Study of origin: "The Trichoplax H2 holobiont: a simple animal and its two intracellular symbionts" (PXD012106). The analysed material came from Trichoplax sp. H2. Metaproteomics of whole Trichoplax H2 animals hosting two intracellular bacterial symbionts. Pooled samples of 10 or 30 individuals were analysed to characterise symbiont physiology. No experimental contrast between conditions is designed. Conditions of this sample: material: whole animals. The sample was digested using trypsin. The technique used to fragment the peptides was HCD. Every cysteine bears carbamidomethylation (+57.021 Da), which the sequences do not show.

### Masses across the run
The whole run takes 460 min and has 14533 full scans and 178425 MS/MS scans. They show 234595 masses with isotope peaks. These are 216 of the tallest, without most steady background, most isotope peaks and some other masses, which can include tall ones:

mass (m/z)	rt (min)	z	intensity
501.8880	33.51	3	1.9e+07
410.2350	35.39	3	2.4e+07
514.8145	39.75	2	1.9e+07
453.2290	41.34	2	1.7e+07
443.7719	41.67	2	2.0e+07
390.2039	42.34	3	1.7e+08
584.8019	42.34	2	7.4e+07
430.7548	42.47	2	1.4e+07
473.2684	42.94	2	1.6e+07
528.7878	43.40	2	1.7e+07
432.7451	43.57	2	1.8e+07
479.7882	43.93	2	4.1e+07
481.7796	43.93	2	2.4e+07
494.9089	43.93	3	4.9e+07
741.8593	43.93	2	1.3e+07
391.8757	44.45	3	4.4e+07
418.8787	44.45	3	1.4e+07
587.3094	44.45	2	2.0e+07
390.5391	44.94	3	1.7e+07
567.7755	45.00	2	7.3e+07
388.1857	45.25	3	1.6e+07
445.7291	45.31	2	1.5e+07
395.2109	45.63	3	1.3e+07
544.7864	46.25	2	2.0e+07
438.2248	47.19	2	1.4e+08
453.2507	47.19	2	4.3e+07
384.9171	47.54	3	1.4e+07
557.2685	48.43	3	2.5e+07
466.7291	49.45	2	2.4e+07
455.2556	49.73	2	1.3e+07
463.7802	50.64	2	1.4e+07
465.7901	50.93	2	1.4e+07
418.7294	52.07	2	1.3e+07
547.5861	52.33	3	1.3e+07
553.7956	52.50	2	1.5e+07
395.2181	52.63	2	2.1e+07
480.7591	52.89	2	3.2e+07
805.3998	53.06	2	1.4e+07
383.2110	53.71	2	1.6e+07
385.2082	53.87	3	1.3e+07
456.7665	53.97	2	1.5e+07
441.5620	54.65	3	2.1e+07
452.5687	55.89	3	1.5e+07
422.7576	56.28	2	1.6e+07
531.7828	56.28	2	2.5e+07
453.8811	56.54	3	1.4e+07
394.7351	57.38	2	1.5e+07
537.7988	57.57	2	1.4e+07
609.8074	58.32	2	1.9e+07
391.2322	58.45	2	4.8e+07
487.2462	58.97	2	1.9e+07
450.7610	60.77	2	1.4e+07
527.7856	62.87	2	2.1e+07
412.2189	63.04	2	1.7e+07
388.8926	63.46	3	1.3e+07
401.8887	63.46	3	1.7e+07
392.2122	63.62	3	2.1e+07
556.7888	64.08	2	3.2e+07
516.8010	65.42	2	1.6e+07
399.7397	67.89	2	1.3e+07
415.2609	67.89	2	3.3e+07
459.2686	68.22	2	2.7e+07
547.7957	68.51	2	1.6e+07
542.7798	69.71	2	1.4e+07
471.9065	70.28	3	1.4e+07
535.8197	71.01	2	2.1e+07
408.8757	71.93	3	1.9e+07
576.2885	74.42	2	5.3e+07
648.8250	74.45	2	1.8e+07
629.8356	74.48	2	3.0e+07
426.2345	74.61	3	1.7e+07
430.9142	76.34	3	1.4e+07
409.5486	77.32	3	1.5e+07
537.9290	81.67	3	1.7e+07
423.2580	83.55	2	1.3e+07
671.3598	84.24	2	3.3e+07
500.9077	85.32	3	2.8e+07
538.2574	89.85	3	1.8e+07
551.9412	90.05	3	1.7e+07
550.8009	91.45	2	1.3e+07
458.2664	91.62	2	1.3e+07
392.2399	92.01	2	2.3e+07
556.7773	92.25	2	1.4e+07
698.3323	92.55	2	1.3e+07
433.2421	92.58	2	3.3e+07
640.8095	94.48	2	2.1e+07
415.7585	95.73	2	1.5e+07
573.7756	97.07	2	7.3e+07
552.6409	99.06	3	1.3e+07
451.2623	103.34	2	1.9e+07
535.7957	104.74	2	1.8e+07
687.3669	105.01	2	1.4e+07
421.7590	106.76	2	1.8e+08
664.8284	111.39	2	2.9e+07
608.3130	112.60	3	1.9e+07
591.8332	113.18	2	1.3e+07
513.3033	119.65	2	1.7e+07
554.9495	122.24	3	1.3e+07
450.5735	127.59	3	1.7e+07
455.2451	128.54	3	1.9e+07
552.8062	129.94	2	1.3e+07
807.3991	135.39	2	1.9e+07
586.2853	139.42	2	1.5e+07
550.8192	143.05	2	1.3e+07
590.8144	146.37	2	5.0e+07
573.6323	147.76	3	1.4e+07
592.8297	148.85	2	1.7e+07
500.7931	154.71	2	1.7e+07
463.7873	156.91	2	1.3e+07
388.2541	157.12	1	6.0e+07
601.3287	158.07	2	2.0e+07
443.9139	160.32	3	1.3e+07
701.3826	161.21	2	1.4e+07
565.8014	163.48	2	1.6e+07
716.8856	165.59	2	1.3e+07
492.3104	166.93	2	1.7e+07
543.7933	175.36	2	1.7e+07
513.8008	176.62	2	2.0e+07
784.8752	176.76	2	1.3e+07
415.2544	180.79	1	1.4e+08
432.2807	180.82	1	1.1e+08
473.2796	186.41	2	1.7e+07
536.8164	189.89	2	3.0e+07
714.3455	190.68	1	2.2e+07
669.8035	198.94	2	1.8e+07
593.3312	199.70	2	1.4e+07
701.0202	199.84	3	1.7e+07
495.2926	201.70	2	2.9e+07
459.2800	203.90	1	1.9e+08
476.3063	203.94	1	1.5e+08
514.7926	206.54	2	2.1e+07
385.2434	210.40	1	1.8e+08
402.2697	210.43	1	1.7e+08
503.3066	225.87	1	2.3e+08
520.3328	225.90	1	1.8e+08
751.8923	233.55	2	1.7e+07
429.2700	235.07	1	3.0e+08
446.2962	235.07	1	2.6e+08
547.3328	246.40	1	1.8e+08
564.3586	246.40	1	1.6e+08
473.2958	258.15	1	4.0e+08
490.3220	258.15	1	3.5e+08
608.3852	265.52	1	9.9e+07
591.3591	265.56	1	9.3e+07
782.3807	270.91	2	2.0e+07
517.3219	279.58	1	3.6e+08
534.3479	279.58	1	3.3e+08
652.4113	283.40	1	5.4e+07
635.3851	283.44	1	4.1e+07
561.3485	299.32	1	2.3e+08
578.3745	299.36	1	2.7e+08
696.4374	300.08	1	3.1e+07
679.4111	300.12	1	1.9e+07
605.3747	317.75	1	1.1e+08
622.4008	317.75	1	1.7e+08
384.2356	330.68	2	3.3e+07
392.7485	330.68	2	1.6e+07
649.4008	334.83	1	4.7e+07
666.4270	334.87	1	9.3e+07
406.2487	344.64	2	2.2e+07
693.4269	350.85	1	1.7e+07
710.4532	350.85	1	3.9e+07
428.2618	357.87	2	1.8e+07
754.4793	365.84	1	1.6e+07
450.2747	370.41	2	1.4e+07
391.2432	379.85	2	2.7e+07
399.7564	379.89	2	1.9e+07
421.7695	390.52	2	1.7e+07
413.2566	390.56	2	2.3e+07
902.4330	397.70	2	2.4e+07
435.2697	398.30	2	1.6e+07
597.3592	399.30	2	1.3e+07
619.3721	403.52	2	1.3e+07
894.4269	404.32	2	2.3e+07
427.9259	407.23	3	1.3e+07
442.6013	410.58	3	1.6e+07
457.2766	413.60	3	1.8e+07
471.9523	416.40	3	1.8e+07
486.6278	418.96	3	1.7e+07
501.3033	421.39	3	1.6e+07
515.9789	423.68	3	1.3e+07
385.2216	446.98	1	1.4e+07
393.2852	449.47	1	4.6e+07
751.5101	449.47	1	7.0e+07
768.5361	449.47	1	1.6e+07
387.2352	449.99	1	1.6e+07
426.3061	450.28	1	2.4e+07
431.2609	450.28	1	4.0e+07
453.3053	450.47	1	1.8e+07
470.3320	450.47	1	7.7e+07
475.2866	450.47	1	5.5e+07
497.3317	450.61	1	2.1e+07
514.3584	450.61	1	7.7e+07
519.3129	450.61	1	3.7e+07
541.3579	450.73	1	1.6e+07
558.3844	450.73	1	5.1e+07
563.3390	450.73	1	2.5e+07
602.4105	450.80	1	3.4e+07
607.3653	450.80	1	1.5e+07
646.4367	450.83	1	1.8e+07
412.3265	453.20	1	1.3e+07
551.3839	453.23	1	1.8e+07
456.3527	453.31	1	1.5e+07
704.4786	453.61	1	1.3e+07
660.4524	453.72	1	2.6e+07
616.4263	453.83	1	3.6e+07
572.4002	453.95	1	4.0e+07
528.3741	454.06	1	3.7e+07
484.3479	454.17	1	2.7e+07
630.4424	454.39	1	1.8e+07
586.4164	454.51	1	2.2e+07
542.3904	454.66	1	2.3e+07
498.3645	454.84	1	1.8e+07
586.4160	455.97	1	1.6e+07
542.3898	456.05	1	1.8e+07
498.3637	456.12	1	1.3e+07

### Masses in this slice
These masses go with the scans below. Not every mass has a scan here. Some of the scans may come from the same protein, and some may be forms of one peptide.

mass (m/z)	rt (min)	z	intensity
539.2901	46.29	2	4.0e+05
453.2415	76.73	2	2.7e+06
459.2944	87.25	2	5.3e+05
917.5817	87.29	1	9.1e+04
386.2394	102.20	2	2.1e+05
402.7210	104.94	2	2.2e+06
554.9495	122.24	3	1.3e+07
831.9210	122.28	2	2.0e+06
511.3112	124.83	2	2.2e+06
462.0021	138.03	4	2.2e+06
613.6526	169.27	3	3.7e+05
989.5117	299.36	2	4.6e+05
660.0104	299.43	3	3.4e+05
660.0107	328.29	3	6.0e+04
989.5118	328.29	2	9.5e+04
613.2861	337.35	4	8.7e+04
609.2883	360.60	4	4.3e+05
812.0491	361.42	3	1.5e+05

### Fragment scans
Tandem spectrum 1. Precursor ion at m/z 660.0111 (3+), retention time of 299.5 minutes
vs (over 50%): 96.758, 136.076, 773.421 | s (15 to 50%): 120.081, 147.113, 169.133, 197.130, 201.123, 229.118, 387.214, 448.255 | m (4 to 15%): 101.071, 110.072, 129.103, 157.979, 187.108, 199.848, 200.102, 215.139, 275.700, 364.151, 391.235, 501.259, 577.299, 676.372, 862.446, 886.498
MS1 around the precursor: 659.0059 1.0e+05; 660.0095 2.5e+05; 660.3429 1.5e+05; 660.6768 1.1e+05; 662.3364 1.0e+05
Ranked matches:
  LTASQAEYLDIPVEGPFK | near certain
From: Adenosylhomocysteinase (TRIADDRAFT_63278, B3RVD8, Trichoplax adhaerens)
Fragment assignments: 147.11 y1; 391.24 y3; 448.26 y4; 577.30 y5; 676.37 y6; 773.42 y7; 387.21 y7²⁺; 886.50 y8; 215.14 b2; 129.10 y1-H2O; 197.13 b2-H2O; 200.10 int(QA); 201.12 int(LD-CO); 229.12 int(LD); 364.15 int(AEY); 101.07 imm. Q; 120.08 imm. F; 136.08 imm. Y

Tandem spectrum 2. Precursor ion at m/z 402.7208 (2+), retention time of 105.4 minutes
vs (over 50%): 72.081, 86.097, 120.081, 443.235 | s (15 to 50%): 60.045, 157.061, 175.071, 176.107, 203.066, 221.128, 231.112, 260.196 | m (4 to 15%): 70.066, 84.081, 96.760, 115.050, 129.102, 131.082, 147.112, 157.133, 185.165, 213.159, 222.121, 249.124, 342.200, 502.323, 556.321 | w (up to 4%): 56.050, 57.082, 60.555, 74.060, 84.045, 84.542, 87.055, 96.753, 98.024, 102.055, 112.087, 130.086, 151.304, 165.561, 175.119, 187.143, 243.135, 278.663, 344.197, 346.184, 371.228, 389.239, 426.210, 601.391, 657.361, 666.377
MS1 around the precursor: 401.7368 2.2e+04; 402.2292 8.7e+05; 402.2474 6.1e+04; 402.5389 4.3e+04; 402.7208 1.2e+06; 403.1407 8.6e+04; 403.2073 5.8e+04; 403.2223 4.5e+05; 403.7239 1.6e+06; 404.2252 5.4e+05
Ranked matches:
  FTLPNGR | near certain
From: Adenosylhomocysteinase (TRIADDRAFT_63278, B3RVD8, Trichoplax adhaerens)
Fragment assignments: 175.12 y1; 346.18 y3; 443.24 y4; 222.12 y4²⁺; 556.32 y5; 278.66 y5²⁺; 657.36 y6; 249.12 b2; 426.21 y4-NH3; 231.11 b2-H2O; 344.20 b3-H2O; 221.13 a2; 70.07 imm. P; 74.06 imm. T; 86.10 imm. L/I; 87.06 imm. N; 112.09 imm. R-NH3; 120.08 imm. F

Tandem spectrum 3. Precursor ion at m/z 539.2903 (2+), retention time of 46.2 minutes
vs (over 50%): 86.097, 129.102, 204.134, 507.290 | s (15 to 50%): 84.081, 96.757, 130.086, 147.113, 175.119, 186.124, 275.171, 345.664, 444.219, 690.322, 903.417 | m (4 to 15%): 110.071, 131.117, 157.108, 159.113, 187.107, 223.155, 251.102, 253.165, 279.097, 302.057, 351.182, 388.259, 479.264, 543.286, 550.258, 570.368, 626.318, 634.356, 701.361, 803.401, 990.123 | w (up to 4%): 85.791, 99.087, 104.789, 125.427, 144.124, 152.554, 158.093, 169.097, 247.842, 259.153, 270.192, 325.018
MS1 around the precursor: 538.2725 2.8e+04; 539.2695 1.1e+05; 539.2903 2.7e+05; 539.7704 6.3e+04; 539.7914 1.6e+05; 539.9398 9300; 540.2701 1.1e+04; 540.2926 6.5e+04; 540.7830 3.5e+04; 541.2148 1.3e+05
Ranked matches:
  RATDVM(+15.99)IAGK | near certain
From: Adenosylhomocysteinase (TRIADDRAFT_63278, B3RVD8, Trichoplax adhaerens)
Fragment assignments: 147.11 y1; 204.13 y2; 275.17 y3; 388.26 y4; 634.36 y6; 444.22 b4; 543.29 b5; 690.32 b6; 345.66 b6²⁺; 803.40 b7; 129.10 y1-H2O; 130.09 y1-NH3; 186.12 y2-H2O; 187.11 y2-NH3; 507.29 precursor-CH4SO²⁺; 84.08 imm. K-NH3; 86.10 imm. L/I

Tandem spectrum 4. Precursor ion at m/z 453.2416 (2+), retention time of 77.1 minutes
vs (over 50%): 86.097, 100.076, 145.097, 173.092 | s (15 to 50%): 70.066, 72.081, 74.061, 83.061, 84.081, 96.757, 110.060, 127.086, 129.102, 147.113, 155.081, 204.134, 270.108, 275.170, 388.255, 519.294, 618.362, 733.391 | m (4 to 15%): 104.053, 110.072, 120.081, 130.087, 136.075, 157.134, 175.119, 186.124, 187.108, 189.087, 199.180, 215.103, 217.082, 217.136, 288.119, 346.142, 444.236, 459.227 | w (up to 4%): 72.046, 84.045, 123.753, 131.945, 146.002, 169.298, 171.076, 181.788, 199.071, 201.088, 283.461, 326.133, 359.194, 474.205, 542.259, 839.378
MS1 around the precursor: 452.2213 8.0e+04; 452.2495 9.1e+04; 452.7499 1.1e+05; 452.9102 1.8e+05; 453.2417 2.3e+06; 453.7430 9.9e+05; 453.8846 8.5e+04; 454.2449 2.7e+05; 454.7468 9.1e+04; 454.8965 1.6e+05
Compared with scan 3, the neutral mass is about 172.10 Da lighter. The peaks in common include that scan's y1, y2, y3 and y4.
Ranked matches:
  ATDVMIAGK | near certain
From: Adenosylhomocysteinase (TRIADDRAFT_63278, B3RVD8, Trichoplax adhaerens)
Fragment assignments: 147.11 y1; 204.13 y2; 275.17 y3; 388.26 y4; 519.29 y5; 618.36 y6; 733.39 y7; 173.09 b2; 288.12 b3; 129.10 y1-H2O; 130.09 y1-NH3; 186.12 y2-H2O; 187.11 y2-NH3; 155.08 b2-H2O; 270.11 b3-H2O; 145.10 a2; 444.24 precursor-H2O²⁺; 189.09 int(TD-CO); 199.07 int(TD-H2O); 215.10 int(DV); 217.08 int(TD); 346.14 int(DVM); 459.23 int(DVMI); 72.08 imm. V; 74.06 imm. T; 84.08 imm. K-NH3; 86.10 imm. L/I; 104.05 imm. M

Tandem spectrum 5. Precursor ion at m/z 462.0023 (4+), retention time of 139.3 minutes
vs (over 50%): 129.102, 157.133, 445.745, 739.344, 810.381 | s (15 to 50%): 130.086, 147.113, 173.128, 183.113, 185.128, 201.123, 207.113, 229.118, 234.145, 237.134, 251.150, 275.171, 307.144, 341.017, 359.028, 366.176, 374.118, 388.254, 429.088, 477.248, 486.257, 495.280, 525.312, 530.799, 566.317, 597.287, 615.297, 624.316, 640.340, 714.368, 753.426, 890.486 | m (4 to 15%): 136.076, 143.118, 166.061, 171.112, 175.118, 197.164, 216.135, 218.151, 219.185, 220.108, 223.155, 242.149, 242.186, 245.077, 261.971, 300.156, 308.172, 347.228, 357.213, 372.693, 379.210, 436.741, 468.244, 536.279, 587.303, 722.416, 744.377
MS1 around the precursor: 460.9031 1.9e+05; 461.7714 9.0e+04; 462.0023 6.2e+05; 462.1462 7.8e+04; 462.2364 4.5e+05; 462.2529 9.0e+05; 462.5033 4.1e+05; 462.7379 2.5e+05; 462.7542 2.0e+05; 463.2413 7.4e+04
Ranked matches:
  KLDEEVAAVHLDHLGAK | near certain
From: Adenosylhomocysteinase (TRIADDRAFT_63278, B3RVD8, Trichoplax adhaerens)
Fragment assignments: 147.11 y1; 218.15 y2; 275.17 y3; 388.25 y4; 525.31 y5; 640.34 y6; 753.43 y7; 890.49 y8; 445.75 y8²⁺; 495.28 y9²⁺; 530.80 y10²⁺; 566.32 y11²⁺; 242.19 b2; 357.21 b3; 486.26 b4; 615.30 b5; 714.37 b6; 129.10 y1-H2O; 130.09 y1-NH3; 201.12 y2-NH3; 436.74 y8-H2O²⁺; 468.24 b4-H2O; 597.29 b5-H2O; 587.30 a5; 242.15 int(VAA); 308.17 int(AVH); 366.18 int(HLD); 374.12 int(DEE); 379.21 int(AAVH)
Likely co-fragmented peptide: IADFGLCK, charge 2, m/z 462.24; its peaks: 185.13 b2; 300.16 b3; 307.14 y2; 477.25 y4; 624.32 y5; 739.34 y6; 810.38 y7

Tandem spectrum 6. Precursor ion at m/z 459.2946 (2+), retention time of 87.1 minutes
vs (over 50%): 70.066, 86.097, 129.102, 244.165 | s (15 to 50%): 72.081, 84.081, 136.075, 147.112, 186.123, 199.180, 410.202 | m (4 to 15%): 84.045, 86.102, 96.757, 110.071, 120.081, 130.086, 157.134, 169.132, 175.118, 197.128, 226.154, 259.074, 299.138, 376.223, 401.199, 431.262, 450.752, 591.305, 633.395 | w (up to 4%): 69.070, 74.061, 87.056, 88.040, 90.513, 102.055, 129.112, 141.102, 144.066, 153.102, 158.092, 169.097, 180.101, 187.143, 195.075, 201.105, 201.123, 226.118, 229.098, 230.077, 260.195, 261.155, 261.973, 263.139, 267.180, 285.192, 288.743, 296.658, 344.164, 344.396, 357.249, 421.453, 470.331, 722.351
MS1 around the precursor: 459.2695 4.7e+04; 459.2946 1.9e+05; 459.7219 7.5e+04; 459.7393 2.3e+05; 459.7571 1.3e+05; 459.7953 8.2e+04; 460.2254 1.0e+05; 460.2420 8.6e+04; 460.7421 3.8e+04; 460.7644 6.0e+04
Ranked matches:
  GKVYLLPK | near certain
From: Adenosylhomocysteinase (TRIADDRAFT_63278, B3RVD8, Trichoplax adhaerens)
Fragment assignments: 147.11 y1; 244.17 y2; 357.25 y3; 470.33 y4; 633.40 y5; 186.12 b2; 285.19 b3; 129.10 y1-H2O; 130.09 y1-NH3; 226.15 y2-H2O; 169.10 b2-NH3; 267.18 b3-H2O; 263.14 int(VY); 376.22 int(VYL); 70.07 imm. P; 72.08 imm. V; 84.08 imm. K-NH3; 86.10 imm. L/I; 136.08 imm. Y

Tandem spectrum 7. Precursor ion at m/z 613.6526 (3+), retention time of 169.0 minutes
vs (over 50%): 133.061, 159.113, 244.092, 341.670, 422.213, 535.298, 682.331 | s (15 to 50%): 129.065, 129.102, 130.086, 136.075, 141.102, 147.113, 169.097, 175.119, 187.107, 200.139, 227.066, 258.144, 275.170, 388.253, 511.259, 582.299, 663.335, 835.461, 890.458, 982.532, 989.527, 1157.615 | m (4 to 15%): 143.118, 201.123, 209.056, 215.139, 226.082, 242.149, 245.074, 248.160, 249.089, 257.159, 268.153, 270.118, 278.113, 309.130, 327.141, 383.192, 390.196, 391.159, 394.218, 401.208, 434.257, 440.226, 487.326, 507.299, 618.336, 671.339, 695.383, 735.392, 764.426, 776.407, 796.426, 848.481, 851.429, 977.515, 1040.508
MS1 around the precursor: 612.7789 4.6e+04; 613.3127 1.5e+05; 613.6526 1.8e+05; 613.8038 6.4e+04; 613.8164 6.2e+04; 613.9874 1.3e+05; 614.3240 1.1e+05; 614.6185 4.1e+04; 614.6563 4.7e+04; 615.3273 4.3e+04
Ranked matches:
  HGNLLM(+15.99)PAVNINDSVTK | near certain
From: Adenosylhomocysteinase (TRIADDRAFT_63278, B3RVD8, Trichoplax adhaerens)
Fragment assignments: 147.11 y1; 248.16 y2; 434.26 y4; 663.34 y6; 776.41 y7; 890.46 y8; 989.53 y9; 1157.62 y11; 309.13 b3; 422.21 b4; 535.30 b5; 268.15 b5²⁺; 682.33 b6; 341.67 b6²⁺; 390.20 b7²⁺; 129.10 y1-H2O; 130.09 y1-NH3; 618.34 b6-CH4SO; 394.22 a4; 507.30 a5

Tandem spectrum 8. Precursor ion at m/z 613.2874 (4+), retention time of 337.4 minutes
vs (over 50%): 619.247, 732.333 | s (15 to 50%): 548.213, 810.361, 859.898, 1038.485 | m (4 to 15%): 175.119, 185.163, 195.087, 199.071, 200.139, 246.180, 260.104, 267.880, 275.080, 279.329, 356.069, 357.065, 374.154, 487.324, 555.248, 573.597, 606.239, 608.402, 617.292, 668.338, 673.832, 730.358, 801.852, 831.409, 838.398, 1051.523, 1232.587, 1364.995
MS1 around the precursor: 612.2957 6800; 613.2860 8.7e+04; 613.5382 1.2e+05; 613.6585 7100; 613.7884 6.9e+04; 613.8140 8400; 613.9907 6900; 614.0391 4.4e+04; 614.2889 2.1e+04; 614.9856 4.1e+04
Ranked matches:
  M(+15.99)REDAIVCNIGHFDCELQVK | very likely
From: Adenosylhomocysteinase (TRIADDRAFT_63278, B3RVD8, Trichoplax adhaerens)
Fragment assignments: 246.18 y2; 487.32 y4; 1038.49 y8; 1232.59 y10; 730.36 y12²⁺; 810.36 y13²⁺; 859.90 y14²⁺; 573.60 y14³⁺; 548.21 b4; 619.25 b5; 732.33 b6; 831.41 b7; 801.85 y13-NH3²⁺; 555.25 b5-CH4SO; 668.34 b6-CH4SO; 195.09 int(GH); 260.10 int(VC); 275.08 int(CN)

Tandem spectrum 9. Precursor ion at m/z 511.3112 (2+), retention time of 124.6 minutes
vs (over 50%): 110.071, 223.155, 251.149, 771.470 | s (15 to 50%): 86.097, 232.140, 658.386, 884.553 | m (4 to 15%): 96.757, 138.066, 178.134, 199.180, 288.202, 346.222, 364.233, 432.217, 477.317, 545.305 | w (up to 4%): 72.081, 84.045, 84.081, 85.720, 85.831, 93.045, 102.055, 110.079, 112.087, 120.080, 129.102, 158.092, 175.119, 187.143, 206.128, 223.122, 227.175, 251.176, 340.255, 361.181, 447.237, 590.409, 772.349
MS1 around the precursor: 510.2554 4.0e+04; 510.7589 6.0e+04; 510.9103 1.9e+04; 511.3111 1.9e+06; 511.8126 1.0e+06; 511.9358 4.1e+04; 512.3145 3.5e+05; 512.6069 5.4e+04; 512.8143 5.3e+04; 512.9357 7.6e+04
Ranked matches:
  HIILLAEGR | near certain
From: Adenosylhomocysteinase (TRIADDRAFT_63278, B3RVD8, Trichoplax adhaerens)
Fragment assignments: 175.12 y1; 232.14 y2; 361.18 y3; 432.22 y4; 545.31 y5; 658.39 y6; 771.47 y7; 884.55 y8; 251.15 b2; 364.23 b3; 477.32 b4; 158.09 y1-NH3; 346.22 b3-H2O; 223.16 a2; 199.18 int(II-CO); 227.18 int(II); 84.05 imm. E-H2O; 86.10 imm. L/I; 102.06 imm. E; 110.07 imm. H; 112.09 imm. R-NH3

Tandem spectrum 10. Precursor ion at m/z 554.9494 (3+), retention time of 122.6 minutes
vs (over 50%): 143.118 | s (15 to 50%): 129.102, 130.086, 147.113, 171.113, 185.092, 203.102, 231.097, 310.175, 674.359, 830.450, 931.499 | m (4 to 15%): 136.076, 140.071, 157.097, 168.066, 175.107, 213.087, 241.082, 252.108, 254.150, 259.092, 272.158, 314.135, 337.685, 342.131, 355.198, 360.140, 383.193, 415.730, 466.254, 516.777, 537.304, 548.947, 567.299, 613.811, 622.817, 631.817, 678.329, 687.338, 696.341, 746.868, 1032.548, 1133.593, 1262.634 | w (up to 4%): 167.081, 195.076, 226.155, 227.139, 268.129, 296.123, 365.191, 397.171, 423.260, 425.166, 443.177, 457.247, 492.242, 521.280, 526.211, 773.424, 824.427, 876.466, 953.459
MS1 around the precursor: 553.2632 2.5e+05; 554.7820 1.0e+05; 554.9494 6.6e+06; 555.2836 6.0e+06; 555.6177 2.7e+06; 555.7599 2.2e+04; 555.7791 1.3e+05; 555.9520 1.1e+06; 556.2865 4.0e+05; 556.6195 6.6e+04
Ranked matches:
  GLTEETTTGVHNLYK | near certain
From: Adenosylhomocysteinase (TRIADDRAFT_63278, B3RVD8, Trichoplax adhaerens)
Fragment assignments: 147.11 y1; 310.18 y2; 423.26 y3; 537.30 y4; 674.36 y5; 337.69 y5²⁺; 773.42 y6; 830.45 y7; 415.73 y7²⁺; 931.50 y8; 466.25 y8²⁺; 1032.55 y9; 516.78 y9²⁺; 1133.59 y10; 567.30 y10²⁺; 1262.63 y11; 631.82 y11²⁺; 696.34 y12²⁺; 746.87 y13²⁺; 171.11 b2; 272.16 b3; 129.10 y1-H2O; 130.09 y1-NH3; 457.25 y8-H2O²⁺; 622.82 y11-H2O²⁺; 687.34 y12-H2O²⁺; 254.15 b3-H2O; 383.19 b4-H2O; 143.12 a2; 548.95 precursor-H2O³⁺; 157.10 int(GV); 175.11 int(TT-CO); 185.09 int(TT-H2O); 203.10 int(TT); 213.09 int(TE-H2O); 231.10 int(TE); 241.08 int(EE-H2O); 252.11 int(HN); 259.09 int(EE); 342.13 int(TEE-H2O); 360.14 int(TEE); 365.19 int(HNL); 136.08 imm. Y

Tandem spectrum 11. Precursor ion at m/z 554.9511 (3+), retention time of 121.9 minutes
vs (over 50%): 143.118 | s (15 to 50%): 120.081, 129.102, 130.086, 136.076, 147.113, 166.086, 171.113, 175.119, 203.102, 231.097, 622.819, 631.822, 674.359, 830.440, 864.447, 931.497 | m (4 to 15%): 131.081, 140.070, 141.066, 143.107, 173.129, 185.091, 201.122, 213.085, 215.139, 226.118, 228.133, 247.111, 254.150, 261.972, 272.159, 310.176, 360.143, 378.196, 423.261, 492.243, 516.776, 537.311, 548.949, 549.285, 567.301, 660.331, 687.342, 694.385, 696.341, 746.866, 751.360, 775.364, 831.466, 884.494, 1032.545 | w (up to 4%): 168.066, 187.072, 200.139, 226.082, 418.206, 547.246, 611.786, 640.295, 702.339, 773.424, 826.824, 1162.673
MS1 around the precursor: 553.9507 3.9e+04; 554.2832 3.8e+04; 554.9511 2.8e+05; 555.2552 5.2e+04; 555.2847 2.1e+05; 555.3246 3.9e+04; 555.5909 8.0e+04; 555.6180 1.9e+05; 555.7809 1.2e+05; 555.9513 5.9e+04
The same precursor as scan 10. Shared peaks include that scan's y6, y8, y9, y9²⁺, y10²⁺, y11²⁺, y12²⁺ and y13²⁺.
Ranked matches:
  GLTEETTTGVHNLYK | near certain
From: Adenosylhomocysteinase (TRIADDRAFT_63278, B3RVD8, Trichoplax adhaerens)
Fragment assignments: 147.11 y1; 310.18 y2; 423.26 y3; 674.36 y5; 773.42 y6; 931.50 y8; 1032.55 y9; 516.78 y9²⁺; 567.30 y10²⁺; 631.82 y11²⁺; 696.34 y12²⁺; 746.87 y13²⁺; 171.11 b2; 272.16 b3; 129.10 y1-H2O; 130.09 y1-NH3; 622.82 y11-H2O²⁺; 687.34 y12-H2O²⁺; 254.15 b3-H2O; 611.79 b12-H2O²⁺; 143.12 a2; 548.95 precursor-H2O³⁺; 185.09 int(TT-H2O); 200.14 int(NL-CO); 203.10 int(TT); 213.09 int(TE-H2O); 215.14 int(LT); 228.13 int(NL); 231.10 int(TE); 136.08 imm. Y

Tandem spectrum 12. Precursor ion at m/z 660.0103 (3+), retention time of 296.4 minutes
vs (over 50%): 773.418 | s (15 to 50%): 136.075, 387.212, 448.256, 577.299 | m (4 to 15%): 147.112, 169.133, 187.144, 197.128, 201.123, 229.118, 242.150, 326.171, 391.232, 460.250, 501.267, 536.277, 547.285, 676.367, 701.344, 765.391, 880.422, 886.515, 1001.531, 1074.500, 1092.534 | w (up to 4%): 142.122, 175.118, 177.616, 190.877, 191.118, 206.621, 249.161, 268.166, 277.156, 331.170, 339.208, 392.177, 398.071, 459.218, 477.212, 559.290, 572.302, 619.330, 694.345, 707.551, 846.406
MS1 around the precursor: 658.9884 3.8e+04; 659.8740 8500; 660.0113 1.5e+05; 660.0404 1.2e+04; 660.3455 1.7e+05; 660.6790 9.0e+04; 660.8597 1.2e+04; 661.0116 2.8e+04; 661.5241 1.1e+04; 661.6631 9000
Same precursor as scan 1, but 3 min earlier. The peaks in common include that scan's y1, y3, y4, y5, y6, y7, y7²⁺ and y8.
Ranked matches:
  LTASQAEYLDIPVEGPFK | near certain
From: Adenosylhomocysteinase (TRIADDRAFT_63278, B3RVD8, Trichoplax adhaerens)
Fragment assignments: 147.11 y1; 391.23 y3; 448.26 y4; 577.30 y5; 676.37 y6; 773.42 y7; 387.21 y7²⁺; 886.52 y8; 1001.53 y9; 501.27 b5; 572.30 b6; 701.34 b7; 1092.53 b10; 277.16 y2-NH3; 559.29 y5-H2O; 197.13 b2-H2O; 268.17 b3-H2O; 846.41 b8-H2O; 1074.50 b10-H2O; 187.14 a2; 201.12 int(LD-CO); 229.12 int(LD); 326.17 int(DIP); 136.08 imm. Y

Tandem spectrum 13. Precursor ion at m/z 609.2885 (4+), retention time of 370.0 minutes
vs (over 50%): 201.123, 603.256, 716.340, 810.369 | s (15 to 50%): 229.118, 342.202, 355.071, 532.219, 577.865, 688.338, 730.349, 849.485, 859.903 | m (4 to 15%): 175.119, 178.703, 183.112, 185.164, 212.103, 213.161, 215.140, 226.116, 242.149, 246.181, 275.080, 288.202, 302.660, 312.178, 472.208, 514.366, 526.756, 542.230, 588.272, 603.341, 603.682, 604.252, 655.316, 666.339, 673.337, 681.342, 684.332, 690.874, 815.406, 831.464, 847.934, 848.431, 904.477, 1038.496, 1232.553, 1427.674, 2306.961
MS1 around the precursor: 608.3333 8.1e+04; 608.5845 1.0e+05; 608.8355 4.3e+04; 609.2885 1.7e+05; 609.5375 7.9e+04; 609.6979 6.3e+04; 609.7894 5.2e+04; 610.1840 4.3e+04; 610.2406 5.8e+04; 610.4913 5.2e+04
Compared with scan 8, the neutral mass is about 16.00 Da lighter. Recurring here: scan 8's y2, y8, y12²⁺, y13²⁺ and y14²⁺. Shifted by that mass: scan 8's b4 to 532.22, b5 to 603.26, b6 to 716.34, b7 to 815.41.
Ranked matches:
  MREDAIVCNIGHFDCELQVK | near certain
From: Adenosylhomocysteinase (TRIADDRAFT_63278, B3RVD8, Trichoplax adhaerens)
Fragment assignments: 246.18 y2; 1038.50 y8; 588.27 y9²⁺; 673.34 y11²⁺; 730.35 y12²⁺; 810.37 y13²⁺; 859.90 y14²⁺; 532.22 b4; 603.26 b5; 716.34 b6; 815.41 b7; 185.16 int(IV-CO); 213.16 int(IV); 242.15 int(LQ); 275.08 int(CN)

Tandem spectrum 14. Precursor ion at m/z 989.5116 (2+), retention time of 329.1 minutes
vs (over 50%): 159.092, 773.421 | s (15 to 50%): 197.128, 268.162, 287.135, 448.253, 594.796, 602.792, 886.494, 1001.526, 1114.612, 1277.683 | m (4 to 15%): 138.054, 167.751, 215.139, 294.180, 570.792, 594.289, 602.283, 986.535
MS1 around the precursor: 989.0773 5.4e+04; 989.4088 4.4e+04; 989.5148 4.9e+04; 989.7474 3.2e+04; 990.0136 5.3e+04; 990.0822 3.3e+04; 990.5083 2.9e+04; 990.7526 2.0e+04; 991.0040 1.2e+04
Same neutral mass as scan 12, at another charge, but 33 min later. Recurring here: that scan's y4, y7 and y9.
Ranked matches:
  LTASQAEYLDIPVEGPFK | very likely
From: Adenosylhomocysteinase (TRIADDRAFT_63278, B3RVD8, Trichoplax adhaerens)
Fragment assignments: 294.18 y2; 448.25 y4; 773.42 y7; 886.49 y8; 1001.53 y9; 1114.61 y10; 1277.68 y11; 215.14 b2; 197.13 b2-H2O; 268.16 b3-H2O; 287.14 int(ASQ)

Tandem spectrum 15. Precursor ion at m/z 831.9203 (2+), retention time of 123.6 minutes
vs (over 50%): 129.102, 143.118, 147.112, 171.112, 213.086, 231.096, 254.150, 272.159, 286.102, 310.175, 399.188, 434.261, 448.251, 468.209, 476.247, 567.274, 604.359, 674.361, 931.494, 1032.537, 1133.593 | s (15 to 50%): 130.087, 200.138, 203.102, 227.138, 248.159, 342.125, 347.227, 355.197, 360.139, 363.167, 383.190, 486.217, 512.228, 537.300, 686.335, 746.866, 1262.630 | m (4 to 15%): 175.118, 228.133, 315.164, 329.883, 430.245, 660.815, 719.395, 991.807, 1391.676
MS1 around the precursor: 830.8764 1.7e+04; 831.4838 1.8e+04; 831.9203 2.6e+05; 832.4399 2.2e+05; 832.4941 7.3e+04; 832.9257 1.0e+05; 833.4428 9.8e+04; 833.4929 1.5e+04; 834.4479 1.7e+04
The same neutral mass as scan 10, at another charge. Shared peaks include scan 10's y2, y4, y5, y8, y9, y10, y11 and y13²⁺.
Ranked matches:
  GLTEETTTGVHNLYK | near certain
From: Adenosylhomocysteinase (TRIADDRAFT_63278, B3RVD8, Trichoplax adhaerens)
Fragment assignments: 147.11 y1; 310.18 y2; 537.30 y4; 674.36 y5; 931.49 y8; 1032.54 y9; 1133.59 y10; 1262.63 y11; 1391.68 y12; 746.87 y13²⁺; 171.11 b2; 272.16 b3; 129.10 y1-H2O; 130.09 y1-NH3; 254.15 b3-H2O; 383.19 b4-H2O; 512.23 b5-H2O; 143.12 a2; 200.14 int(NL-CO); 203.10 int(TT); 213.09 int(TE-H2O); 228.13 int(NL); 231.10 int(TE); 360.14 int(TEE)

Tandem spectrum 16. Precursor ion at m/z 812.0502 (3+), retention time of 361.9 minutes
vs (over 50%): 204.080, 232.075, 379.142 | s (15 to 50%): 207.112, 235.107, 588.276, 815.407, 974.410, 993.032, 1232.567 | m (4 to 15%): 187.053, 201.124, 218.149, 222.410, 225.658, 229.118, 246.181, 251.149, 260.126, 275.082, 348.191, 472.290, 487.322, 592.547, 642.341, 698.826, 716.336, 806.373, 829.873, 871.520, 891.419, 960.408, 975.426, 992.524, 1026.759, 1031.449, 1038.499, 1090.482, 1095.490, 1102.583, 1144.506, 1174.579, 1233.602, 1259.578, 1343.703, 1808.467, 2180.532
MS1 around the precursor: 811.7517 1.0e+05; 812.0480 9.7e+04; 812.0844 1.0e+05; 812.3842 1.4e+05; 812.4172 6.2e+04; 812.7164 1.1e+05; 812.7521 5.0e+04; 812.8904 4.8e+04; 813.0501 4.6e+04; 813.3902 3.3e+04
The same neutral mass as scan 13, in a different charge state, but 8 min earlier. Recurring here: scan 13's b6, b7, y2, y8 and y9²⁺.
Ranked matches:
  MREDAIVCNIGHFDCELQVK | near certain
From: Adenosylhomocysteinase (TRIADDRAFT_63278, B3RVD8, Trichoplax adhaerens)
Fragment assignments: 246.18 y2; 487.32 y4; 891.42 y7; 1038.50 y8; 588.28 y9²⁺; 1232.57 y10; 716.34 b6; 815.41 b7; 975.43 b8; 1259.58 b11; 698.83 b12²⁺; 829.87 b14²⁺; 974.41 b16²⁺; 1144.51 b19²⁺; 806.37 precursor-NH3³⁺

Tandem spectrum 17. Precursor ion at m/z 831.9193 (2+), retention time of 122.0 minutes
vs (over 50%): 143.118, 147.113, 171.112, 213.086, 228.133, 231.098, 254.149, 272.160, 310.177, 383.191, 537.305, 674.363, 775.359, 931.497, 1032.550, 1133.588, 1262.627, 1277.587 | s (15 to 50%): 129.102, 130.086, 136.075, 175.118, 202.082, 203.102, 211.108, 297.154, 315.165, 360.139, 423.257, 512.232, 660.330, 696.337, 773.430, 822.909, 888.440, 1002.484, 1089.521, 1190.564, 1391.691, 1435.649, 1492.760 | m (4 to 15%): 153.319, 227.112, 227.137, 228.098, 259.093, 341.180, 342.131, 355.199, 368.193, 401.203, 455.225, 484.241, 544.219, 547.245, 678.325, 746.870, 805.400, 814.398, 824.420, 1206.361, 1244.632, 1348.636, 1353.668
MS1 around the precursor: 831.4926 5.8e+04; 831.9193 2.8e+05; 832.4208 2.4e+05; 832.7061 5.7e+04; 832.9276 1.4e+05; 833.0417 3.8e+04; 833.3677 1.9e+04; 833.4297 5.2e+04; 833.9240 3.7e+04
The same precursor as scan 15, but 2 min earlier. Recurring here: that scan's y4, y5, y8, y9, y10, y11, y12 and y13²⁺.
Ranked matches:
  GLTEETTTGVHNLYK | near certain
From: Adenosylhomocysteinase (TRIADDRAFT_63278, B3RVD8, Trichoplax adhaerens)
Fragment assignments: 147.11 y1; 310.18 y2; 423.26 y3; 537.31 y4; 674.36 y5; 773.43 y6; 931.50 y8; 1032.55 y9; 1133.59 y10; 1262.63 y11; 1391.69 y12; 696.34 y12²⁺; 746.87 y13²⁺; 171.11 b2; 272.16 b3; 401.20 b4; 1353.67 b13; 129.10 y1-H2O; 130.09 y1-NH3; 1244.63 y11-H2O; 254.15 b3-H2O; 383.19 b4-H2O; 512.23 b5-H2O; 143.12 a2; 822.91 precursor-H2O²⁺; 203.10 int(TT); 213.09 int(TE-H2O); 231.10 int(TE); 259.09 int(EE); 342.13 int(TEE-H2O); 360.14 int(TEE); 136.08 imm. Y
Likely co-fragmented peptide: LNSASTSNLDLENER, charge 2, m/z 831.90; its peaks: 175.12 y1; 228.13 b2; 315.17 b3; 547.25 y4; 660.33 y5; 775.36 b8; 888.44 b9; 1002.48 y8; 1089.52 y9; 1190.56 y10; 1348.64 y12

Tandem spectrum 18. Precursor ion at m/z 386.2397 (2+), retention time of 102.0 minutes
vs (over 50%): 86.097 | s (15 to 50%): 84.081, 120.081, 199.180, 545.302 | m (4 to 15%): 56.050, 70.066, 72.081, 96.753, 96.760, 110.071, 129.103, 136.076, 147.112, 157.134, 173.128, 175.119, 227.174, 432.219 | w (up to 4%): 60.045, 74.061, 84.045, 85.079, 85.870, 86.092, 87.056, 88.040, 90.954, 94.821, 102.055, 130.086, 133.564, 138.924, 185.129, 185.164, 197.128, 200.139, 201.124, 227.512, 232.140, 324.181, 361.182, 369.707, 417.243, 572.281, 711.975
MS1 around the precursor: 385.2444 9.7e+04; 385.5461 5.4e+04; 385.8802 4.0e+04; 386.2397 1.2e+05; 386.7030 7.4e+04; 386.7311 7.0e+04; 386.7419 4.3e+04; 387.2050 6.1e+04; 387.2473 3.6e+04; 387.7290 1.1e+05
Against scan 9, this peptide measures about 250.14 Da lighter. Shared peaks include that scan's y1, y2, y3, y4 and y5. Shifted by that mass: that scan's b4 to 227.17 (b2 here).
Ranked matches:
  ILLAEGR | likely
  LLLAEGR | long shot
The I/L forms fit the peaks equally well.
From: Adenosylhomocysteinase (TRIADDRAFT_63278, B3RVD8, Trichoplax adhaerens)
Fragment assignments under the best match: 175.12 y1; 232.14 y2; 361.18 y3; 432.22 y4; 545.30 y5; 227.17 b2; 199.18 a2; 157.13 int(LA-CO); 185.13 int(LA); 84.05 imm. E-H2O; 86.10 imm. L/I; 102.06 imm. E

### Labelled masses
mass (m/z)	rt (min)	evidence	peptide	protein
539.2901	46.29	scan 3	RATDVM(+15.99)IAGK	Adenosylhomocysteinase (B3RVD8)
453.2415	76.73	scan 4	ATDVMIAGK	Adenosylhomocysteinase (B3RVD8)
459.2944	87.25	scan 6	GKVYLLPK	Adenosylhomocysteinase (B3RVD8)
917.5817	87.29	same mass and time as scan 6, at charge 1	GKVYLLPK	Adenosylhomocysteinase (B3RVD8)
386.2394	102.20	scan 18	ILLAEGR (I or L uncertain)	Adenosylhomocysteinase (B3RVD8)
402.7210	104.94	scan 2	FTLPNGR	Adenosylhomocysteinase (B3RVD8)
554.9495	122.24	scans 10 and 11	GLTEETTTGVHNLYK	Adenosylhomocysteinase (B3RVD8)
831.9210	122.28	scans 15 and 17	GLTEETTTGVHNLYK	Adenosylhomocysteinase (B3RVD8)
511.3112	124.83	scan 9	HIILLAEGR	Adenosylhomocysteinase (B3RVD8)
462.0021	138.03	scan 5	KLDEEVAAVHLDHLGAK	Adenosylhomocysteinase (B3RVD8)
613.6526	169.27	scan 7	HGNLLM(+15.99)PAVNINDSVTK	Adenosylhomocysteinase (B3RVD8)
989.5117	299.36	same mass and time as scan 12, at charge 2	LTASQAEYLDIPVEGPFK	Adenosylhomocysteinase (B3RVD8)
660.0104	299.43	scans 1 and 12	LTASQAEYLDIPVEGPFK	Adenosylhomocysteinase (B3RVD8)
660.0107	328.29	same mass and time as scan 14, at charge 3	LTASQAEYLDIPVEGPFK	Adenosylhomocysteinase (B3RVD8)
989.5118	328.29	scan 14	LTASQAEYLDIPVEGPFK	Adenosylhomocysteinase (B3RVD8)
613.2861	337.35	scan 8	M(+15.99)REDAIVCNIGHFDCELQVK	Adenosylhomocysteinase (B3RVD8)
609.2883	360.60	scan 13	MREDAIVCNIGHFDCELQVK	Adenosylhomocysteinase (B3RVD8)
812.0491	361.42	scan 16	MREDAIVCNIGHFDCELQVK	Adenosylhomocysteinase (B3RVD8)

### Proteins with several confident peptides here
- Scans 1, 2, 3, 4, 5, 6, 7, 8, 9, 10, 11, 12, 13, 14, 15, 16, 17 and 18: 11 peptides of Adenosylhomocysteinase (TRIADDRAFT_63278, B3RVD8, Trichoplax adhaerens). These scans cover residues 153-167, 171-187, 206-215, 291-310, 328-343, 382-406 and 410-427 of its 433 residues.